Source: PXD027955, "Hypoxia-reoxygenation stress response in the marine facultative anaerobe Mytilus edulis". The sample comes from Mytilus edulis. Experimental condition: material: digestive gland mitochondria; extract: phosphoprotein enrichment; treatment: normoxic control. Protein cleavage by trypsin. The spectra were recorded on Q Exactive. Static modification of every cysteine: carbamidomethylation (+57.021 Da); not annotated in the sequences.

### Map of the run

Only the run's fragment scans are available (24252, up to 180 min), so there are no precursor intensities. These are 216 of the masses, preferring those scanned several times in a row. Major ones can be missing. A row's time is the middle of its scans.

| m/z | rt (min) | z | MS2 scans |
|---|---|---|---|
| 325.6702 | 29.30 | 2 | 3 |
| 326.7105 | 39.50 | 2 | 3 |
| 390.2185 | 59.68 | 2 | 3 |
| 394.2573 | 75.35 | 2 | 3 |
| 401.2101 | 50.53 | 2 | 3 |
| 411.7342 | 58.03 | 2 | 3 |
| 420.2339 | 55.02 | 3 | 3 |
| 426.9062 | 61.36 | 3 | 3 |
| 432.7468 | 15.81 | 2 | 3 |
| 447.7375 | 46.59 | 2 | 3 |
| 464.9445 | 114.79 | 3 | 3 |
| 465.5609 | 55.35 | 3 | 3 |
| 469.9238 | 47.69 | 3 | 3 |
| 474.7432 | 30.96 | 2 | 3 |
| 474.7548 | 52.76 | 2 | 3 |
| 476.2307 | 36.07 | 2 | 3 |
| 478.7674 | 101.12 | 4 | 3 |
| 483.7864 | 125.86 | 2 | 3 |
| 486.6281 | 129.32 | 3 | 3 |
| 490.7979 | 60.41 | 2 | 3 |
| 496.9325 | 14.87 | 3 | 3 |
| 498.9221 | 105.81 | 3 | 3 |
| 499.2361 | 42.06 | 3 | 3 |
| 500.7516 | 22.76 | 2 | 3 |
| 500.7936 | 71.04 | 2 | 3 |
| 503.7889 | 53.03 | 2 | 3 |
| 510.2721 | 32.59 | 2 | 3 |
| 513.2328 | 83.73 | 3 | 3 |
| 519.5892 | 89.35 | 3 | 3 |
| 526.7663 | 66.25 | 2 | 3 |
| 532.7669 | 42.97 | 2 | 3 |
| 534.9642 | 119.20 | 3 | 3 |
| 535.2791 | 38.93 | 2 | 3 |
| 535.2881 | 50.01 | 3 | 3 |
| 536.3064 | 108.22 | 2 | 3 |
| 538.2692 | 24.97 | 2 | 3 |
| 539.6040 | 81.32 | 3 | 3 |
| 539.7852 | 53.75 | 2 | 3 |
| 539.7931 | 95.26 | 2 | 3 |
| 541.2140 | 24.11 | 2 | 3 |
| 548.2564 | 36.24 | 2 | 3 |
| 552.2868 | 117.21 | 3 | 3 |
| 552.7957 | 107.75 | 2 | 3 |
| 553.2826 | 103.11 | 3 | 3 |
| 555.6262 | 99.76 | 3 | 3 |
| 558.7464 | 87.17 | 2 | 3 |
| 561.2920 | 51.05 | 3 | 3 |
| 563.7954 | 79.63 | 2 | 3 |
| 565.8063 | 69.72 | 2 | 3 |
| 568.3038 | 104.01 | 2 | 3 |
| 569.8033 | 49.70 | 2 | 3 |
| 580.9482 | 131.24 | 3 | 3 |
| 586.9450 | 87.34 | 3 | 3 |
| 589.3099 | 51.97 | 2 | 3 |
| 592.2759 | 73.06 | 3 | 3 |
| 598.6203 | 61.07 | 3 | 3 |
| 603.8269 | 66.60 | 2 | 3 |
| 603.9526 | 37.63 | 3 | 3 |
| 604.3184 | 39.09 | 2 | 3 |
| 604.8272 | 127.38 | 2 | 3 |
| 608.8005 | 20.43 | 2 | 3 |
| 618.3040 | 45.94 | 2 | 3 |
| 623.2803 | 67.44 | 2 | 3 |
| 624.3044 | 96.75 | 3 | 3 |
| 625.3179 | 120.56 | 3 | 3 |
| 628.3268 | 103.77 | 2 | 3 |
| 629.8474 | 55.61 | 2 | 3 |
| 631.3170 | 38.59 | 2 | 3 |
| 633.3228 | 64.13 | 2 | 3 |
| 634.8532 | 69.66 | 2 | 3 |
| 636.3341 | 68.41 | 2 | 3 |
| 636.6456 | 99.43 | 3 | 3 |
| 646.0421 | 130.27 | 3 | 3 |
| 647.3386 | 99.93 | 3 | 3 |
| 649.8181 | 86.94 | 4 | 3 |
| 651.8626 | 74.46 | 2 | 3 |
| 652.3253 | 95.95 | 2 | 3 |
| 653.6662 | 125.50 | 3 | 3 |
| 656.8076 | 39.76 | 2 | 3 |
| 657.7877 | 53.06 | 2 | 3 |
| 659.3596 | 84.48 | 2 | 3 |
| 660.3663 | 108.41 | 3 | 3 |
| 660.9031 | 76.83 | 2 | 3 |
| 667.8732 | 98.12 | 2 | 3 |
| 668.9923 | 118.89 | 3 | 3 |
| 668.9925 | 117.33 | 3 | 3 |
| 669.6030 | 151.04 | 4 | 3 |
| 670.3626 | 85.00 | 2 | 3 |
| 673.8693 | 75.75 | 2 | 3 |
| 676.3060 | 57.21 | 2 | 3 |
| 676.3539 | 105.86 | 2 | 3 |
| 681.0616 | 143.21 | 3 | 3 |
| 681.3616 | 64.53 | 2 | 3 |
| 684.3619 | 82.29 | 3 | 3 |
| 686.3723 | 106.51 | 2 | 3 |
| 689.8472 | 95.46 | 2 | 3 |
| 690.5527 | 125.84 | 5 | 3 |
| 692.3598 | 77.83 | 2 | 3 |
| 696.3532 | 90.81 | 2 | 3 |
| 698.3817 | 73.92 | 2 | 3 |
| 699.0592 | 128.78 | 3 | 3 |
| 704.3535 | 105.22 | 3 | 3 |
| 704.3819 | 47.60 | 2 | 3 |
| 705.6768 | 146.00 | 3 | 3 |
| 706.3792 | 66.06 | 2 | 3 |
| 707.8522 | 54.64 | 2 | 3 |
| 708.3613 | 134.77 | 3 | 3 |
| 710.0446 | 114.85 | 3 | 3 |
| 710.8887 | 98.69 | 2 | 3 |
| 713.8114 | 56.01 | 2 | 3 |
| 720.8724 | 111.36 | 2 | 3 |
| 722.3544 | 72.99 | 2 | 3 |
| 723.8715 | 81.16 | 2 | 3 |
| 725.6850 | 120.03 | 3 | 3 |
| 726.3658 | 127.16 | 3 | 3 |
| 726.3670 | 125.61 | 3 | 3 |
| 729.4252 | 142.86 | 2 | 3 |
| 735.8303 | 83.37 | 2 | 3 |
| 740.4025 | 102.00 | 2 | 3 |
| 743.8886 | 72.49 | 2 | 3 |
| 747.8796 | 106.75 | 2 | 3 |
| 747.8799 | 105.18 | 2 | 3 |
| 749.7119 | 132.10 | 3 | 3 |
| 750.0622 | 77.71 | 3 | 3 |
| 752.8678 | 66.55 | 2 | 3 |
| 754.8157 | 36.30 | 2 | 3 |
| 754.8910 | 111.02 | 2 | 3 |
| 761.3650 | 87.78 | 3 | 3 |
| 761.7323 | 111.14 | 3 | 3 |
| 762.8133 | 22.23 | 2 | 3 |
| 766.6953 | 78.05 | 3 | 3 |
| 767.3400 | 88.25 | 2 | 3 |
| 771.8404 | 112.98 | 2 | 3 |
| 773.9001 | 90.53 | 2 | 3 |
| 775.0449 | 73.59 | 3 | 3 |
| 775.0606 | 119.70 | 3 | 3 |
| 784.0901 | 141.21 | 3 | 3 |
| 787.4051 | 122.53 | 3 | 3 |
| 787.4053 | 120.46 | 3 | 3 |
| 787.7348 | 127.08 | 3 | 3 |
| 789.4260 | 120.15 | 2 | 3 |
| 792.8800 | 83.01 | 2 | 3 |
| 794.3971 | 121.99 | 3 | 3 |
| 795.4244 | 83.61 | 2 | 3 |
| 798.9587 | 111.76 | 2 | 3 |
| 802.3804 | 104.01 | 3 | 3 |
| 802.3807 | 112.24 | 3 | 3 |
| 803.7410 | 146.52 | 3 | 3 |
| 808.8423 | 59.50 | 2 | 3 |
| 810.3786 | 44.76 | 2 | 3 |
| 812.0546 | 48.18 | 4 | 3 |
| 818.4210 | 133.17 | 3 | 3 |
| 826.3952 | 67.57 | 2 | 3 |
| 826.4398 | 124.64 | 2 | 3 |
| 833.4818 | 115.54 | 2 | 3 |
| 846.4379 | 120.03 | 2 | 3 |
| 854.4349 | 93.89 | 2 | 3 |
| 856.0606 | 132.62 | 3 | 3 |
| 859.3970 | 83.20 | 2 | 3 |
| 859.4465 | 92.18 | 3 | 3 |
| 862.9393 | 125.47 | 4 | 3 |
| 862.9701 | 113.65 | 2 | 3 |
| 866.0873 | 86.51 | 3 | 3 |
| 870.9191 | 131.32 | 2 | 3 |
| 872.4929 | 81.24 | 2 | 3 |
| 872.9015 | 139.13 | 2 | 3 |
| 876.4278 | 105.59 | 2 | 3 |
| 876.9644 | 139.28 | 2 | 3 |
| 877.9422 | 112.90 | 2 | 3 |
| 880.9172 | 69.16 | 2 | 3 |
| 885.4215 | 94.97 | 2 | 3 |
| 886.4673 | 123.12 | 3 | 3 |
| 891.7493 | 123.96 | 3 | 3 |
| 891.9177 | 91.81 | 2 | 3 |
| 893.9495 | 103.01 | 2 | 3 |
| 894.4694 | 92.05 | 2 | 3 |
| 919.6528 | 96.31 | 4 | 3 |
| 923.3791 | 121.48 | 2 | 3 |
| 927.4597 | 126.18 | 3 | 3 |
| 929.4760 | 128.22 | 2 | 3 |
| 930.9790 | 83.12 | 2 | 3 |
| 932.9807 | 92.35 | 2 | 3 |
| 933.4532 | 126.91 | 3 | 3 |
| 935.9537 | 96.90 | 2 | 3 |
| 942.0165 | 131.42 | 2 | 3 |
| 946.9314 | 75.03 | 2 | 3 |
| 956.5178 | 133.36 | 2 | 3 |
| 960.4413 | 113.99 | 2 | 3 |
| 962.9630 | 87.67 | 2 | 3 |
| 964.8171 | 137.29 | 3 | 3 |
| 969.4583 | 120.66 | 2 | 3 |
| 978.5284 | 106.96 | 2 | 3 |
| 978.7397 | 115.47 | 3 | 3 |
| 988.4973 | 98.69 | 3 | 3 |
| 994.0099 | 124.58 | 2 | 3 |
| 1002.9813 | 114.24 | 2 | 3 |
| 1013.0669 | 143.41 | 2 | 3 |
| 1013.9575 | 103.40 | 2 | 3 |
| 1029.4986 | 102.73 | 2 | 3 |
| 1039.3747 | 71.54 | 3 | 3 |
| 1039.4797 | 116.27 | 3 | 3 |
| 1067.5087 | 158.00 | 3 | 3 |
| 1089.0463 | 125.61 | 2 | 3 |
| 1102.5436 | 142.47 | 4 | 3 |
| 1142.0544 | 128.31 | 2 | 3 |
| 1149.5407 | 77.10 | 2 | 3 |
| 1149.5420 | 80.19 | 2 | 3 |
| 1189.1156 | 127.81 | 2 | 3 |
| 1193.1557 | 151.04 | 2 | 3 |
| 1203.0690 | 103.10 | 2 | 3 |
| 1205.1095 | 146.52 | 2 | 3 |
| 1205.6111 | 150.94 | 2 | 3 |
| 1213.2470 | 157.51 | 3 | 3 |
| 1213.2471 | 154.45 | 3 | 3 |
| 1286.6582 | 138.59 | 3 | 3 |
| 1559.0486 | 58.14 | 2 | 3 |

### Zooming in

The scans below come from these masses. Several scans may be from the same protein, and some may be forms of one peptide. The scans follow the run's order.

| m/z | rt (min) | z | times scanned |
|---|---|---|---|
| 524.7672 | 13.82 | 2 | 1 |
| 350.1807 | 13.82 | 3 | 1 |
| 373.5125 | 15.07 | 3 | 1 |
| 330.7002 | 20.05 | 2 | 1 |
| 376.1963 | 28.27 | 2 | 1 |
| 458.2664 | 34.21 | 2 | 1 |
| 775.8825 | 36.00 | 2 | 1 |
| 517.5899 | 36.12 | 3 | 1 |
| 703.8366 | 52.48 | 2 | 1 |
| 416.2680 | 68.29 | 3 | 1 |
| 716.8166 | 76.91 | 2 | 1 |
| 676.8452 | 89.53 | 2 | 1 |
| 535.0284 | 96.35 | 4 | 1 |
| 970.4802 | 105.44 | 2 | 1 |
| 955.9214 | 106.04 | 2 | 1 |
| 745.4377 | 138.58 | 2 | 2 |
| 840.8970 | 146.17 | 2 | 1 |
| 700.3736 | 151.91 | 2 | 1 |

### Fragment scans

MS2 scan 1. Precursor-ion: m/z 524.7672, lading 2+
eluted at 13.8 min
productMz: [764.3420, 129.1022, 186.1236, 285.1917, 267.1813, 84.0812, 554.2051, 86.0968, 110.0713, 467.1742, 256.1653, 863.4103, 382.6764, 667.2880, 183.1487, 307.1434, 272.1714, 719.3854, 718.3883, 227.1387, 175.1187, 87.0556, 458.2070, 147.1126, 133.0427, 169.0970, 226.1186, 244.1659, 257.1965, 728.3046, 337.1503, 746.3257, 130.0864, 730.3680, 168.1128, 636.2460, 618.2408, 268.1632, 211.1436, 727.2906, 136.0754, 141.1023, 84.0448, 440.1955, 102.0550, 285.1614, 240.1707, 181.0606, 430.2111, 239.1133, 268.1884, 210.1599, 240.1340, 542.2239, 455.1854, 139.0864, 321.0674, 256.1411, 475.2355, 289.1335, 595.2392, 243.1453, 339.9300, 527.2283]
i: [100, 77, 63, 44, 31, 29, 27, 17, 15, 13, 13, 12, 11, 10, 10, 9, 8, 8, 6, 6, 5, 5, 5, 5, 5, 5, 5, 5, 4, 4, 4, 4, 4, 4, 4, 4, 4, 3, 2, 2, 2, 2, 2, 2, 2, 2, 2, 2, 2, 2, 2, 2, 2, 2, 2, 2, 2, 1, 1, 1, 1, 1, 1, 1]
Ranking:
#1 GKVPLSCCK [firm, 99%]
What each peak is: immonium K-17 (84.08); immonium L/I (86.10); y1-18 (129.10); y1-17 (130.09); immonium C(cam) (133.04); y1 (147.11); b2-18 (168.11); b2-17 (169.10); int(PL-28) (183.15); b2 (186.12); int(PL) (211.14); a3 (257.20); b3-18 (267.18); b3-17 (268.16); b3 (285.19); y2-18 (289.13); y2 (307.14); int(CC) (321.07); y6^2 (382.68); int(PLSC) (458.21); y3 (467.17); y4 (554.21); int(PLSCC) (618.24); y5 (667.29); y6-18 (746.33); y6 (764.34); y7 (863.41)

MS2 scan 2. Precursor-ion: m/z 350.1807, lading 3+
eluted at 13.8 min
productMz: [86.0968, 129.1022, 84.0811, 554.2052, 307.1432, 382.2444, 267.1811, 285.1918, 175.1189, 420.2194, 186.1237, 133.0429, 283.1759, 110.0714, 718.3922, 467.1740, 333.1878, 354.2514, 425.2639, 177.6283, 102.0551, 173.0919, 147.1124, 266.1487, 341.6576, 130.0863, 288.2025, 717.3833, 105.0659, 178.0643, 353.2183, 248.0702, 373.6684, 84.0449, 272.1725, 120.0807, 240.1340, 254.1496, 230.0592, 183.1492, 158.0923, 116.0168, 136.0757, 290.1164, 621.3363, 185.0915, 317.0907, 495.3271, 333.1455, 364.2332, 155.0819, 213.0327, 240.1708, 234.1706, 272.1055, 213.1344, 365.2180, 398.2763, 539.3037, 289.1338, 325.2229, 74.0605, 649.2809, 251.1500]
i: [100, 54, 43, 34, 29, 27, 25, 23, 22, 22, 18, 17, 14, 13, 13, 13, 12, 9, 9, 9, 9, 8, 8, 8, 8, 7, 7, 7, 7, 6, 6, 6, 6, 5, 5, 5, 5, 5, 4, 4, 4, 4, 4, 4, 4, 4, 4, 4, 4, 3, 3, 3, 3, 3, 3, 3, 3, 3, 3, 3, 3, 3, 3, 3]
Same neutral mass as scan 1, at another charge and at about the same time. Shared peaks include scan 1's b2, b3, y1, y2, y3 and y4.
Ranking:
#1 GKVPLSCCK [firm, 99%]
What each peak is: y1^2 (74.06); immonium K-17 (84.08); immonium L/I (86.10); y1-18 (129.10); y1-17 (130.09); immonium C(cam) (133.04); y1 (147.11); b2 (186.12); int(SC-18) (230.06); int(SC) (248.07); b3-18 (267.18); b3 (285.19); y2-18 (289.13); y2-17 (290.12); y2 (307.14); int(KVP) (325.22); a4 (354.25); b4-18 (364.23); b4-17 (365.22); y6-18^2 (373.67); b4 (382.24); y3 (467.17); b5 (495.33); y4 (554.21); y5-18 (649.28)

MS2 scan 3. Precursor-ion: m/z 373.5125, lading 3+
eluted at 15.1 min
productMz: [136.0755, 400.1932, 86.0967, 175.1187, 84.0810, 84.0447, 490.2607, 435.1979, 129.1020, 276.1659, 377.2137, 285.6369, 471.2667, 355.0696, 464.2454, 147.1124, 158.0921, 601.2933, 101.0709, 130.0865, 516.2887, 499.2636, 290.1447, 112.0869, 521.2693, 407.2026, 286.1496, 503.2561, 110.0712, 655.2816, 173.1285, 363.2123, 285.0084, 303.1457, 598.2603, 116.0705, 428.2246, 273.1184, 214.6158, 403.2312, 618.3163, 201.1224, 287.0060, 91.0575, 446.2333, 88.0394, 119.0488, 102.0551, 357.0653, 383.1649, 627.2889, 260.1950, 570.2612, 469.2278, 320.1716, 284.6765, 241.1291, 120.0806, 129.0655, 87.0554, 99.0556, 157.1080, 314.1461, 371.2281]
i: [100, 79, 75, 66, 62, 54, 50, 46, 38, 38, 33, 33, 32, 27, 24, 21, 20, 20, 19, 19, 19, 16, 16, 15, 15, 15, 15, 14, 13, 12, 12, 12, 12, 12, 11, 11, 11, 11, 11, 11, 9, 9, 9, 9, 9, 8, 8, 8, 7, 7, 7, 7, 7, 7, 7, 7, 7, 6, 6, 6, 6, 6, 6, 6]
Ranking:
#1 YRDYGSTTR [firm, 99%]
What each peak is: immonium D (88.04); immonium R-17 (112.09); immonium Y (136.08); y1-18 (157.11); y1-17 (158.09); y1 (175.12); y2 (276.17); b2-17 (303.15); b2 (320.17); y3 (377.21); a3 (407.20); b3 (435.20); y4-18 (446.23); y4 (464.25); y8-18^2 (469.23); y5-18 (503.26); y5 (521.27); b4 (598.26); a5 (627.29); b5 (655.28)
Likely also present: RENVQSIDR (3+, m/z 372.86): b2 (286.15); y2 (290.14); b3 (400.19); y3 (403.23); y4 (490.26); b4 (499.26); y5 (618.32)

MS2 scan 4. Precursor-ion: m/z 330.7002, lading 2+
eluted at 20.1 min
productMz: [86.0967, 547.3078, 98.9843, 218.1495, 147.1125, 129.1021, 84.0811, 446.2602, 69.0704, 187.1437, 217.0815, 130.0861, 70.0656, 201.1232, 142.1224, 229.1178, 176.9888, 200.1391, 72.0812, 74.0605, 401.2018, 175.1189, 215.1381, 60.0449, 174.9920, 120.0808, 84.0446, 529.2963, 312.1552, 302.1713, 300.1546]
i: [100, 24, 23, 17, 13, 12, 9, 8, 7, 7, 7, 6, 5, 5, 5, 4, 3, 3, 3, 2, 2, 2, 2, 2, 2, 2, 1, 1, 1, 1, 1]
Ranking: unidentified

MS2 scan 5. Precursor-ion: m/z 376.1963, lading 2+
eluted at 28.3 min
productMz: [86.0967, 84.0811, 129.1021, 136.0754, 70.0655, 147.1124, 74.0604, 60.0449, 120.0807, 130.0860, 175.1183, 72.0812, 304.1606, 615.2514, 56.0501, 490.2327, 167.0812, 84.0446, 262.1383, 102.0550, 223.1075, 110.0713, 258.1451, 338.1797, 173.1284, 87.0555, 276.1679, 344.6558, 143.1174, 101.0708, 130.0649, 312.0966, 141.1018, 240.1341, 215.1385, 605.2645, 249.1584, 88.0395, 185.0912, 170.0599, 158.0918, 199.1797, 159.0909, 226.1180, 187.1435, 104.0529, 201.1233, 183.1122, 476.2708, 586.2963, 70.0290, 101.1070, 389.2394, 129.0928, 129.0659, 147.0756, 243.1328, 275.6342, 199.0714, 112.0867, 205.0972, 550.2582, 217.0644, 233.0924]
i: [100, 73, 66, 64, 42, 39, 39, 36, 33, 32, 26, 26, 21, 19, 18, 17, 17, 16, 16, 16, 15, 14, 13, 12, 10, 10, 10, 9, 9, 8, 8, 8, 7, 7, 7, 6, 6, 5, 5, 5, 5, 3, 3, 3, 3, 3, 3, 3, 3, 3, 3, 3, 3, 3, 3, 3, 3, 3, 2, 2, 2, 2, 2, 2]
Ranking: none found

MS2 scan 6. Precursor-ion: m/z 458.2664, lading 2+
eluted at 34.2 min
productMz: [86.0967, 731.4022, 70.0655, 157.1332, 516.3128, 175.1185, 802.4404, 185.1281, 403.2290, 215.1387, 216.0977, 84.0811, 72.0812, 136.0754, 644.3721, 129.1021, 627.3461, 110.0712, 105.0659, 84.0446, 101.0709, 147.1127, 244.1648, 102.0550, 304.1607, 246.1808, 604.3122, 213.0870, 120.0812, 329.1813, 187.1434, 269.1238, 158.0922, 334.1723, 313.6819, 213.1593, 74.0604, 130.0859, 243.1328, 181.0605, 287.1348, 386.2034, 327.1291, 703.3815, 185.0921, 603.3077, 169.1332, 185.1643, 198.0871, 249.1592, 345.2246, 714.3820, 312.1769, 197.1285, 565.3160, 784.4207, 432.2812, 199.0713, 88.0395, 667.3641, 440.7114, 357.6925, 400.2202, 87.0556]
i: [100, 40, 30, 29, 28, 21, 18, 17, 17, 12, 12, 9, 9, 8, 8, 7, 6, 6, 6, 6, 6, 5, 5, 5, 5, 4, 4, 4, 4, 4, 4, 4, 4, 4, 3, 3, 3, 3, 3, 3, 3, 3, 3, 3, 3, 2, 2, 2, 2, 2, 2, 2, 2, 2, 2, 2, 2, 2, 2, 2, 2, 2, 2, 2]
Ranking:
#1 LASQIVER [firm, 99%]
What each peak is: immonium V (72.08); immonium E-18 (84.04); immonium L/I (86.10); immonium Q (101.07); immonium E (102.06); a2 (157.13); y1-17 (158.09); y1 (175.12); b2 (185.13); int(IV-28) (185.16); int(SQ-18) (198.09); int(IV) (213.16); int(SQ) (216.10); a3 (244.16); y2-17 (287.13); y2 (304.16); y5-18^2 (313.68); int(SQI) (329.18); y6-17^2 (357.69); y3-17 (386.20); b4 (400.22); y3 (403.23); y4 (516.31); y5-17 (627.35); y5 (644.37); y6-17 (714.38); y6 (731.40); y7 (802.44)

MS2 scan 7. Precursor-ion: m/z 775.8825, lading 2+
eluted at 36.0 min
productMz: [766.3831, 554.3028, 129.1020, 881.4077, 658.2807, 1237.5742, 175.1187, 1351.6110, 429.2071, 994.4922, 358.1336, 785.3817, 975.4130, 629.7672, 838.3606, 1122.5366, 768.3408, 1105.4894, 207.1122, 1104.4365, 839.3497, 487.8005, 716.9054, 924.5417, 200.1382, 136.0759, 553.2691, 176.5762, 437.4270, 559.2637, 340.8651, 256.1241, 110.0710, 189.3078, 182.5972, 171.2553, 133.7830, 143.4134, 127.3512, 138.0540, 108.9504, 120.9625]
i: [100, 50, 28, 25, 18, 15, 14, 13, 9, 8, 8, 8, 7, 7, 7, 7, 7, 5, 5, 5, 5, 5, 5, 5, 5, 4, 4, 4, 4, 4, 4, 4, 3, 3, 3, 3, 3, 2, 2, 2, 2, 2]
Ranking:
#1 AKNDQIDPDHLER [firm, 99%]
What each peak is: immonium H (110.07); y1 (175.12); b2 (200.14); int(NDQ) (358.13); b4 (429.21); y9-17^2 (553.27); y4 (554.30); y6 (766.38); b7-17 (768.34); b7 (785.38); y7 (881.41); y8 (994.49); y9 (1122.54); y10 (1237.57); y11 (1351.61)

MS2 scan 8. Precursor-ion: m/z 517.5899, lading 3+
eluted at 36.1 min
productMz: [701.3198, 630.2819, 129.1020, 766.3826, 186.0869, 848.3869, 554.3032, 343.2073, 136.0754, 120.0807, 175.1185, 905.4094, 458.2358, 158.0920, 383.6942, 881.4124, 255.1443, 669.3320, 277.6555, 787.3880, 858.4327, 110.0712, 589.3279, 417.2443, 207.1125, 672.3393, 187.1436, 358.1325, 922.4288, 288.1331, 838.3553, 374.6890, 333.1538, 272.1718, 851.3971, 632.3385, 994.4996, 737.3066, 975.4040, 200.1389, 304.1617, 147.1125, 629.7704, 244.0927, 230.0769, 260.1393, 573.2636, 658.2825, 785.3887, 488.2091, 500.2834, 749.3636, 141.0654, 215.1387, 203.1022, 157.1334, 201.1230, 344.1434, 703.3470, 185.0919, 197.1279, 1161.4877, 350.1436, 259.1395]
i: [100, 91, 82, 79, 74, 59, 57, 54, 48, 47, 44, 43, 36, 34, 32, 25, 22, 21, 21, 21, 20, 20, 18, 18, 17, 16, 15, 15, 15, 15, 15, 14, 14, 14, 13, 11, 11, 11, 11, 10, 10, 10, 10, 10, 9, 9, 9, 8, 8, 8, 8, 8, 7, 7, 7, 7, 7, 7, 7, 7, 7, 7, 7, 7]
The same neutral mass as scan 7, in a different charge state and at about the same time. Shared peaks include scan 7's b2, y1, y4, y6, y7 and y8.
Ranking:
#1 AKNDQIDPDHLER [firm, 99%]
What each peak is: immonium H (110.07); y1-17 (158.09); y1 (175.12); b2 (200.14); y4^2 (277.66); y2 (304.16); int(PDH) (350.14); int(NDQ) (358.13); y6-18^2 (374.69); y6^2 (383.69); y3 (417.24); y4 (554.30); y5 (669.33); y6-17 (749.36); y6 (766.38); y7 (881.41); y8 (994.50)

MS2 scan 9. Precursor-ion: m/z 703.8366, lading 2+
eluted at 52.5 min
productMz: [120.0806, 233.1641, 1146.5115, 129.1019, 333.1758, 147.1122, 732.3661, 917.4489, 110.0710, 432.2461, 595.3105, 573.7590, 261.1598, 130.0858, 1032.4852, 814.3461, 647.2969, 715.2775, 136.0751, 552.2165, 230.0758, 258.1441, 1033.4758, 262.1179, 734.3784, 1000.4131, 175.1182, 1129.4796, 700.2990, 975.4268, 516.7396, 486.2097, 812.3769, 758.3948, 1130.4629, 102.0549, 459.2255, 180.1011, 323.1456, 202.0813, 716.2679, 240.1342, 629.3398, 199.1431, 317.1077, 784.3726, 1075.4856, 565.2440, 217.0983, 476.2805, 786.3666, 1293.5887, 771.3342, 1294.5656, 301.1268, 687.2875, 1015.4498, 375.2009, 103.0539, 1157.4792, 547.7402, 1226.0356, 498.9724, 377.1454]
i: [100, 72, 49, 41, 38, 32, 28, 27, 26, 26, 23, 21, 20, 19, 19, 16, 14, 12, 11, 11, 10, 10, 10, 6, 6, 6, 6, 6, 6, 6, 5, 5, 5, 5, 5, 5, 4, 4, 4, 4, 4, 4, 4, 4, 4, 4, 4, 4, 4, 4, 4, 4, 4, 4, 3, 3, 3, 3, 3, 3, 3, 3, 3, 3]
Ranking:
#1 LFNDGQHYVGEK [firm, 99%]
What each peak is: immonium E (102.05); immonium H (110.07); immonium F (120.08); y1-18 (129.10); y1-17 (130.09); immonium Y (136.08); y1 (147.11); int(ND-28) (202.08); int(ND) (230.08); a2 (233.16); y2-18 (258.14); b2 (261.16); int(FN) (262.12); int(HY) (301.13); int(GQH) (323.15); y3 (333.18); b3 (375.20); int(FND) (377.15); y4 (432.25); y8^2 (459.23); int(GQHY) (486.21); y9^2 (516.74); y10-17^2 (565.24); y10^2 (573.76); y5 (595.31); y11^2 (647.30); y6 (732.37); a7 (784.37); b7 (812.38); y8 (917.45); b8 (975.43); y9-17 (1015.45); y9 (1032.49); y10-17 (1129.48); y10 (1146.51); y11 (1293.59)

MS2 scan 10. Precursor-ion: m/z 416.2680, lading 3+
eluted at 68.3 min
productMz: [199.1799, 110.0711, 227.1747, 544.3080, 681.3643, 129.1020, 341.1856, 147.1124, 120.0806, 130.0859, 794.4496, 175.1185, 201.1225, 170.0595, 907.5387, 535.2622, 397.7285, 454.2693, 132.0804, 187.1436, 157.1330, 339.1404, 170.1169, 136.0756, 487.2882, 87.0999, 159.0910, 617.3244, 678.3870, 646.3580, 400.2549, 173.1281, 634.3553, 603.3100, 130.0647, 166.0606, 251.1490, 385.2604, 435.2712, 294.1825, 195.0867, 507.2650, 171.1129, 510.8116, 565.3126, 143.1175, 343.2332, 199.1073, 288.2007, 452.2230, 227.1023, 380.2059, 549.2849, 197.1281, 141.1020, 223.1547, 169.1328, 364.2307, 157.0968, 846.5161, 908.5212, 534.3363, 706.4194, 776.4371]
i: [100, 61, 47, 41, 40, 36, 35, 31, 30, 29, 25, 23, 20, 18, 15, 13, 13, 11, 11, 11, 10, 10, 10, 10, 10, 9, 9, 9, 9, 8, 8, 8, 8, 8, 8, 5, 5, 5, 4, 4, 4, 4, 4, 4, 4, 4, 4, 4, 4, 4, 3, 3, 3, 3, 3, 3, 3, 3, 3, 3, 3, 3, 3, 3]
Ranking:
#1 LLILIHGSGPVK [firm, 99%]
What each peak is: immonium H (110.07); y1-18 (129.10); y1-17 (130.09); y1 (147.11); int(PV-28) (169.13); int(HG) (195.09); int(PV) (197.13); a2 (199.18); int(IH-28) (223.15); b2 (227.17); int(IH) (251.15); int(HGSG) (339.14); y7^2 (341.19); y3 (343.23); int(LIH) (364.23); y8^2 (397.73); y4 (400.25); y9^2 (454.27); y5 (487.29); y10^2 (510.81); y6 (544.31); y7 (681.36); y8-18 (776.44); y8 (794.45); y9 (907.54)

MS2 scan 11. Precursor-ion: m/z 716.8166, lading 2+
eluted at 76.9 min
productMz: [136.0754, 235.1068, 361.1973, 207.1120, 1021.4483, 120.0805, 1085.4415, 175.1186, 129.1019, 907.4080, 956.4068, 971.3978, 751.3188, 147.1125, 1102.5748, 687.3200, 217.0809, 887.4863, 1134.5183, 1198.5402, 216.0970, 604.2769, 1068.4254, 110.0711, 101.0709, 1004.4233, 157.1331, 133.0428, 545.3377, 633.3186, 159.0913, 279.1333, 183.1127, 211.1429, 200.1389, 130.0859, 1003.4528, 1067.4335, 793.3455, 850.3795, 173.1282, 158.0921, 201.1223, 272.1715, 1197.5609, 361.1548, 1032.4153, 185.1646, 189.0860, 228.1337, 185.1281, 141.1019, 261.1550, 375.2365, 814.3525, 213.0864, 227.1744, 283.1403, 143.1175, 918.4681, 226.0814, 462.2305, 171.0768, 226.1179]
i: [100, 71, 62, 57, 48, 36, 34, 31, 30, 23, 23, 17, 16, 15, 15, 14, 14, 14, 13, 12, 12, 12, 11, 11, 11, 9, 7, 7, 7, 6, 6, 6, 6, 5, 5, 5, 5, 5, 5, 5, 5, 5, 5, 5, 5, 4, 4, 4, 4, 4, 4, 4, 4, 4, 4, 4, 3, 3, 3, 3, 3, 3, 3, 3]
Ranking:
#1 YAINGYM[+15.9949]QDWR [firm, 99%]
What each peak is: immonium Q (101.07); immonium Y (136.08); int(AI-28) (157.13); y1-17 (158.09); immonium W (159.09); y1 (175.12); int(AI) (185.13); int(IN-28) (200.14); a2 (207.11); int(IN) (228.13); b2 (235.11); y2 (361.20); b4 (462.23); y4 (604.28); y5-64 (687.32); y5 (751.32); y6-64 (850.38); y7-64 (907.41); y7 (971.40); y8-64 (1021.45); y8-18 (1067.43); y8-17 (1068.43); y8 (1085.44); y9 (1198.54)

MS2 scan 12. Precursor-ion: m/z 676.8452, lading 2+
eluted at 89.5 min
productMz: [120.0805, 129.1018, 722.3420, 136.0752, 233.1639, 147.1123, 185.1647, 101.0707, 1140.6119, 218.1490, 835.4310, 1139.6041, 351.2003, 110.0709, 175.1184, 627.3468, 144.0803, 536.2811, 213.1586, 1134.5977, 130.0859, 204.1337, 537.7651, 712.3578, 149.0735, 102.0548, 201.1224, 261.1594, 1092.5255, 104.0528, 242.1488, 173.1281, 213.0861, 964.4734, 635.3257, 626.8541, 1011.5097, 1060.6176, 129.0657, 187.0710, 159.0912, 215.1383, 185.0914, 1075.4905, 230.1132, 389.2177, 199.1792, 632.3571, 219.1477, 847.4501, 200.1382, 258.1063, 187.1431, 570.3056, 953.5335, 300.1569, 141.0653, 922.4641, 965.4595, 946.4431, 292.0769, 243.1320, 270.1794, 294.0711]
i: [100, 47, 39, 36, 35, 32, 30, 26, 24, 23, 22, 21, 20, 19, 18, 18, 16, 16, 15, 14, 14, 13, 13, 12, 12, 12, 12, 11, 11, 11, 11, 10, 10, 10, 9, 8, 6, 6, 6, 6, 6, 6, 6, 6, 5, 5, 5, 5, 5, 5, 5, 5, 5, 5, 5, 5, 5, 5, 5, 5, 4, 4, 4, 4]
Ranking:
#1 FLQELGEGQFGK [firm, 99%]
What each peak is: immonium Q (101.07); immonium E (102.05); immonium F (120.08); y1-18 (129.10); y1-17 (130.09); y1 (147.11); y2 (204.13); a2 (233.16); b2 (261.16); int(ELG) (300.16); y3 (351.20); b3 (389.22); y5 (536.28); y10-18^2 (537.77); y7 (722.34); y8 (835.43); y9 (964.47); y10-17 (1075.49); y10 (1092.53)

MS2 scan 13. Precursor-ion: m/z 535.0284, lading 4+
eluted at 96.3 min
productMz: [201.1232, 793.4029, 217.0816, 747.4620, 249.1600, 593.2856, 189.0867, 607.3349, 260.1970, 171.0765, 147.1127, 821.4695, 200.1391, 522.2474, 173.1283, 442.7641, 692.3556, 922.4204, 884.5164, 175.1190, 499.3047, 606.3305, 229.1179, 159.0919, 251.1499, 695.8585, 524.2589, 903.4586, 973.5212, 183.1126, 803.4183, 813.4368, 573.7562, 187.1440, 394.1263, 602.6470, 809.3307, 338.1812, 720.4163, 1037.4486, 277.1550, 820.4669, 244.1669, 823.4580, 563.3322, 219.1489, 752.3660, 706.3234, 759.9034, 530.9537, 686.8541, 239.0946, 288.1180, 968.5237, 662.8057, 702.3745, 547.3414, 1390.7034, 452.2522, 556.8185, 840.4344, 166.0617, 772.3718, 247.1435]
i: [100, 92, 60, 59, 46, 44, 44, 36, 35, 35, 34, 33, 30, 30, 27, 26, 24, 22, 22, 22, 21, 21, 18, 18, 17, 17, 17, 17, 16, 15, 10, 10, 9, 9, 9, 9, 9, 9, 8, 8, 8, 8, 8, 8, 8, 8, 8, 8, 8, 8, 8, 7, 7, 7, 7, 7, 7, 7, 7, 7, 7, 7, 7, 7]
Ranking:
#1 TDISEAKYDDIHSLTSVLK via the M+2 peak [firm, 99%]
What each peak is: y1 (147.11); a2 (189.09); b2 (217.08); y2 (260.20); int(SEA) (288.12); int(IHS) (338.18); int(YDD) (394.13); y8^2 (442.76); y9^2 (499.30); y5 (547.34); y10^2 (556.82); y16^3 (602.65); y12-18^2 (686.85); y12^2 (695.86); y7 (747.46); y13^2 (759.90); y8 (884.52); y16^2 (903.46); y12 (1390.70)

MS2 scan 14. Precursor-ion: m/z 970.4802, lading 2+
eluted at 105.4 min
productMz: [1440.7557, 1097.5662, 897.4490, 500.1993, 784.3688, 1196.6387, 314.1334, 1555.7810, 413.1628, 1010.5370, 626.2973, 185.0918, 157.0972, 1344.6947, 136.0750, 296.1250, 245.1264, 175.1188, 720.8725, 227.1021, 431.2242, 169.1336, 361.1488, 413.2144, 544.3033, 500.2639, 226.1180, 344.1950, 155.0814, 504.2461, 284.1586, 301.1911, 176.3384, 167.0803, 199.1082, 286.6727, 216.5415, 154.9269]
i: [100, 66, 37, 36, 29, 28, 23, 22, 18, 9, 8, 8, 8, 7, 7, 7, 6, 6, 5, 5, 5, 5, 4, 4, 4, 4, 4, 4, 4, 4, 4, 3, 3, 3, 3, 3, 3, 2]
Ranking:
#1 SPEADPFVSLLSAGHEQR [firm, 99%]
What each peak is: a2 (157.10); b2-18 (167.08); y1 (175.12); b2 (185.09); int(PE-28) (199.11); int(PE) (227.10); int(PF) (245.13); b3-18 (296.13); b3 (314.13); int(PFV) (344.20); int(PEAD) (413.16); b5 (500.20); y5 (626.30); y7 (784.37); y8 (897.45); y9 (1010.54); y10 (1097.57); y11 (1196.64); y13 (1440.76); y14 (1555.78)

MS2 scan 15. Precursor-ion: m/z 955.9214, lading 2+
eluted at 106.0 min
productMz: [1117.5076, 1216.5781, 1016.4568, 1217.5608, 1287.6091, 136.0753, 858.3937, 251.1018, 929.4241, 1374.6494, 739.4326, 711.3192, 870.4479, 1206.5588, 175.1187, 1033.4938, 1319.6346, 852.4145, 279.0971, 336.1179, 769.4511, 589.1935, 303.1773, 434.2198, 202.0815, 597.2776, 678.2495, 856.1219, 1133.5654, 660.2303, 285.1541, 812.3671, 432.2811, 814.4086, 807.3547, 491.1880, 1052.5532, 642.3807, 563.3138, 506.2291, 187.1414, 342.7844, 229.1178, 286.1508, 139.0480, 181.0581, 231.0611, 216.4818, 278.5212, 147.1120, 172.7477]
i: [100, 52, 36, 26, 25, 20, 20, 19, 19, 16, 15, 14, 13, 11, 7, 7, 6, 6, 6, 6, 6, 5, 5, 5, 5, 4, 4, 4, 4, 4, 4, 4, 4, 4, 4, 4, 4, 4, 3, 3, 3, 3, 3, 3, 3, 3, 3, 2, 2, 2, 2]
Ranking:
#1 DYGSNSAVTSAFNYMQR [firm, 99%]
What each peak is: immonium Y (136.08); y1 (175.12); int(SN) (202.08); a2 (251.10); b2 (279.10); y2-17 (286.15); y2 (303.18); b3 (336.12); y3 (434.22); y4 (597.28); y5 (711.32); y6 (858.39); y7 (929.42); y8 (1016.46); y9 (1117.51); y10 (1216.58); y11 (1287.61); y12 (1374.65)

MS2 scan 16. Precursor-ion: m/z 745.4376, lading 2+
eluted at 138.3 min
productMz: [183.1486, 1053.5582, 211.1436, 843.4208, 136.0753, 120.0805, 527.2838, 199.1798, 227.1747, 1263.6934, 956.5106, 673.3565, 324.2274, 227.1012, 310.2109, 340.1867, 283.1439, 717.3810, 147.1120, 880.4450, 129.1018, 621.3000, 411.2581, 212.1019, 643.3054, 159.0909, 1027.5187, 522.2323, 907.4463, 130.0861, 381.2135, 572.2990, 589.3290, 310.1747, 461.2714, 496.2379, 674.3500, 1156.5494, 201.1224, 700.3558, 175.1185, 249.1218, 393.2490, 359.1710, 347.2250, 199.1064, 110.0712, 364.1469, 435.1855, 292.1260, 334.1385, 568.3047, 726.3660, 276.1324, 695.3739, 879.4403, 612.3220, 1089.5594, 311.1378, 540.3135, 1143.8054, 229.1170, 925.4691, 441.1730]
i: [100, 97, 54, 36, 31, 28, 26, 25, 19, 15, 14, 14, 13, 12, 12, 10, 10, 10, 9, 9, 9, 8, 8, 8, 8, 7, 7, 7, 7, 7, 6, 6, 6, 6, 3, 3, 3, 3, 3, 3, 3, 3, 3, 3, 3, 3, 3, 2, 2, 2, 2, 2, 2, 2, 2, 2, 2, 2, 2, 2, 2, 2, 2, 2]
Ranking:
#1 LLPIPLVTFDAYK [firm, 99%]
What each peak is: immonium F (120.08); y1-18 (129.10); y1-17 (130.09); immonium Y (136.08); y1 (147.11); int(LP-28) (183.15); a2 (199.18); int(VT) (201.12); int(LP) (211.14); b2 (227.17); int(TF) (249.12); y2 (310.17); int(PLV) (310.21); b3 (324.23); int(FDA) (334.14); int(TFD) (364.15); y3 (381.21); int(PLVT) (411.26); int(TFDA) (435.19); int(LVTF) (461.27); y4 (496.24); y9^2 (527.28); y5 (643.31); int(PLVTFD) (673.36); y7 (843.42); y8 (956.51); y9 (1053.56); y11 (1263.69)

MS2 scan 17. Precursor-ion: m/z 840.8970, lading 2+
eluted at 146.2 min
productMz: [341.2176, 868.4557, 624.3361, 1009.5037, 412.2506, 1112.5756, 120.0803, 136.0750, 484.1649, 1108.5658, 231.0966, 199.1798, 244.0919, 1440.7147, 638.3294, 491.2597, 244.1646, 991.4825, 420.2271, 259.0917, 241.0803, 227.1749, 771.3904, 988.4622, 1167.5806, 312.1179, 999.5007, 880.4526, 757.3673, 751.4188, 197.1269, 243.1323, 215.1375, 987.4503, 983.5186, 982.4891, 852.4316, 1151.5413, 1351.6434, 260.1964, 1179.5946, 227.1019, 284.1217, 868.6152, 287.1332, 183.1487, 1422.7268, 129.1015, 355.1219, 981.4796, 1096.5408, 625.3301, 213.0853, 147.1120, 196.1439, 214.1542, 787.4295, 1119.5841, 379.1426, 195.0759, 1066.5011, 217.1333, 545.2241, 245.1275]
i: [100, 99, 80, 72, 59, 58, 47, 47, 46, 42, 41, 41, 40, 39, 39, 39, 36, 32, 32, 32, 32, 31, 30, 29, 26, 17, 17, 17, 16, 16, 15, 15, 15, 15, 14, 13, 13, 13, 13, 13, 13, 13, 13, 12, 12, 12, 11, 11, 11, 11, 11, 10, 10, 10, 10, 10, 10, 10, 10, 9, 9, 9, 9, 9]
Ranking:
#1 EEAGDAVEELFACLK [firm, 99%]
What each peak is: immonium F (120.08); y1-18 (129.10); y1 (147.11); a2 (231.10); b2-18 (241.08); int(AGD) (244.09); b2 (259.09); y2 (260.20); b3-18 (312.12); int(FAC) (379.14); y3 (420.23); b5-18 (484.16); y4 (491.26); y5 (638.33); y6 (751.42); y7 (880.45); y8-18 (991.48); y8 (1009.50); y9 (1108.57); y10 (1179.59); y12 (1351.64)

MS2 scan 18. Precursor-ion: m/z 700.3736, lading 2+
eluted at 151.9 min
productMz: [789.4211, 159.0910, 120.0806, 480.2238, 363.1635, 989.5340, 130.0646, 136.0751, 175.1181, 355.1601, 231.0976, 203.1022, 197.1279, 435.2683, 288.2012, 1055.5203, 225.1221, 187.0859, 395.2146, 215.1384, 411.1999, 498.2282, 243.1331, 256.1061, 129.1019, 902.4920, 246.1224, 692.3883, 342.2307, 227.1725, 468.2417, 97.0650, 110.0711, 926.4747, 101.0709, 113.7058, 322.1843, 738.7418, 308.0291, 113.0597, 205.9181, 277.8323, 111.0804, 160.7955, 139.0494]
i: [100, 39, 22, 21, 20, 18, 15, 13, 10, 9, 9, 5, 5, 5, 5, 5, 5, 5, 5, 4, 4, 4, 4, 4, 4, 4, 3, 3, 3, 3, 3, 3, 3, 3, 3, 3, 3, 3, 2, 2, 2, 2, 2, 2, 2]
Ranking:
#1 [-17.0265]-QIWSLPQELFR [firm, 99%]
What each peak is: immonium Q (101.07); immonium F (120.08); immonium W (159.09); y1 (175.12); a2 (197.13); int(EL-28) (215.14); b2 (225.12); int(EL) (243.13); y2 (322.18); int(PQE) (355.16); y6^2 (395.21); b3 (411.20); y3 (435.27); int(LPQE) (468.24); b4-18 (480.22); b4 (498.23); y6 (789.42); y7 (902.49); y8 (989.53)

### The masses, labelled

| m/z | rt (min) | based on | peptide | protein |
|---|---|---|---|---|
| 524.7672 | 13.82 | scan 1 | GKVPLSCCK | Tetraspanin (A0A8S3RYR7) |
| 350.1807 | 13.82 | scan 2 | GKVPLSCCK | Tetraspanin (A0A8S3RYR7) |
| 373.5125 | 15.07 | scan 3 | YRDYGSTTR | Uncharacterized protein (A0A8S3Q620) |
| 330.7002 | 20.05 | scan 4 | unknown | - |
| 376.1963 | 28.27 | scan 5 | unknown | - |
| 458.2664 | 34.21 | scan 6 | LASQIVER | Uncharacterized protein (A0A8S3Q620) |
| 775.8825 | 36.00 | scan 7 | AKNDQIDPDHLER | Uncharacterized protein (A0A8S3Q620) |
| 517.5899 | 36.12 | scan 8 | AKNDQIDPDHLER | Uncharacterized protein (A0A8S3Q620) |
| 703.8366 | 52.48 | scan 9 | LFNDGQHYVGEK | Beta-chimaerin (A0A8S3R277) |
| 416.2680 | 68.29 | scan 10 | LLILIHGSGPVK | FAM172 family protein homolog CG10038,Cotranscriptional regulator FAM172A,Cotranscriptional regulator FAM172A homolog (A0A8S3QL95) |
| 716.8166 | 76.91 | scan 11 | YAINGYM[+15.9949]QDWR | Uncharacterized protein (A0A8S3Q620) |
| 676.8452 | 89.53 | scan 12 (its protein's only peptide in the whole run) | FLQELGEGQFGK | Tyrosine-protein kinase receptor (A0A8S3RKK3) (rests on one peptide) |
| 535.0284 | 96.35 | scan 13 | TDISEAKYDDIHSLTSVLK via the M+2 peak | Beta-chimaerin (A0A8S3R277) |
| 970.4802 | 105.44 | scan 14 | SPEADPFVSLLSAGHEQR | Beta-chimaerin (A0A8S3R277) |
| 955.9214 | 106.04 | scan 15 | DYGSNSAVTSAFNYMQR | Tetraspanin (A0A8S3RYR7) |
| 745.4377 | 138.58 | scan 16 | LLPIPLVTFDAYK | Beta-chimaerin (A0A8S3R277) |
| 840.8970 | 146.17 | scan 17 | EEAGDAVEELFACLK | Uncharacterized protein (A0A8S3Q620) |
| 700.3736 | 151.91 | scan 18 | [-17.0265]-QIWSLPQELFR | Uncharacterized protein (A0A8S3Q620) |

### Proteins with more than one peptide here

- Scans 1, 2 and 15: 2 peptides of Tetraspanin (MEDL_24028, A0A8S3RYR7). These scans cover residues 132-148 and 186-194 of its 293 residues.
- Scans 3, 6, 7, 8, 11, 17 and 18: 6 peptides of Uncharacterized protein (MEDL_5060, A0A8S3Q620). These scans cover residues 73-81, 226-246, 272-282, 304-314 and 318-332 of its 482 residues.
- Scans 9, 13, 14 and 16: 4 peptides of Beta-chimaerin (MEDL_15846, A0A8S3R277). These scans cover residues 117-128, 349-367, 372-384 and 454-471 of its 502 residues.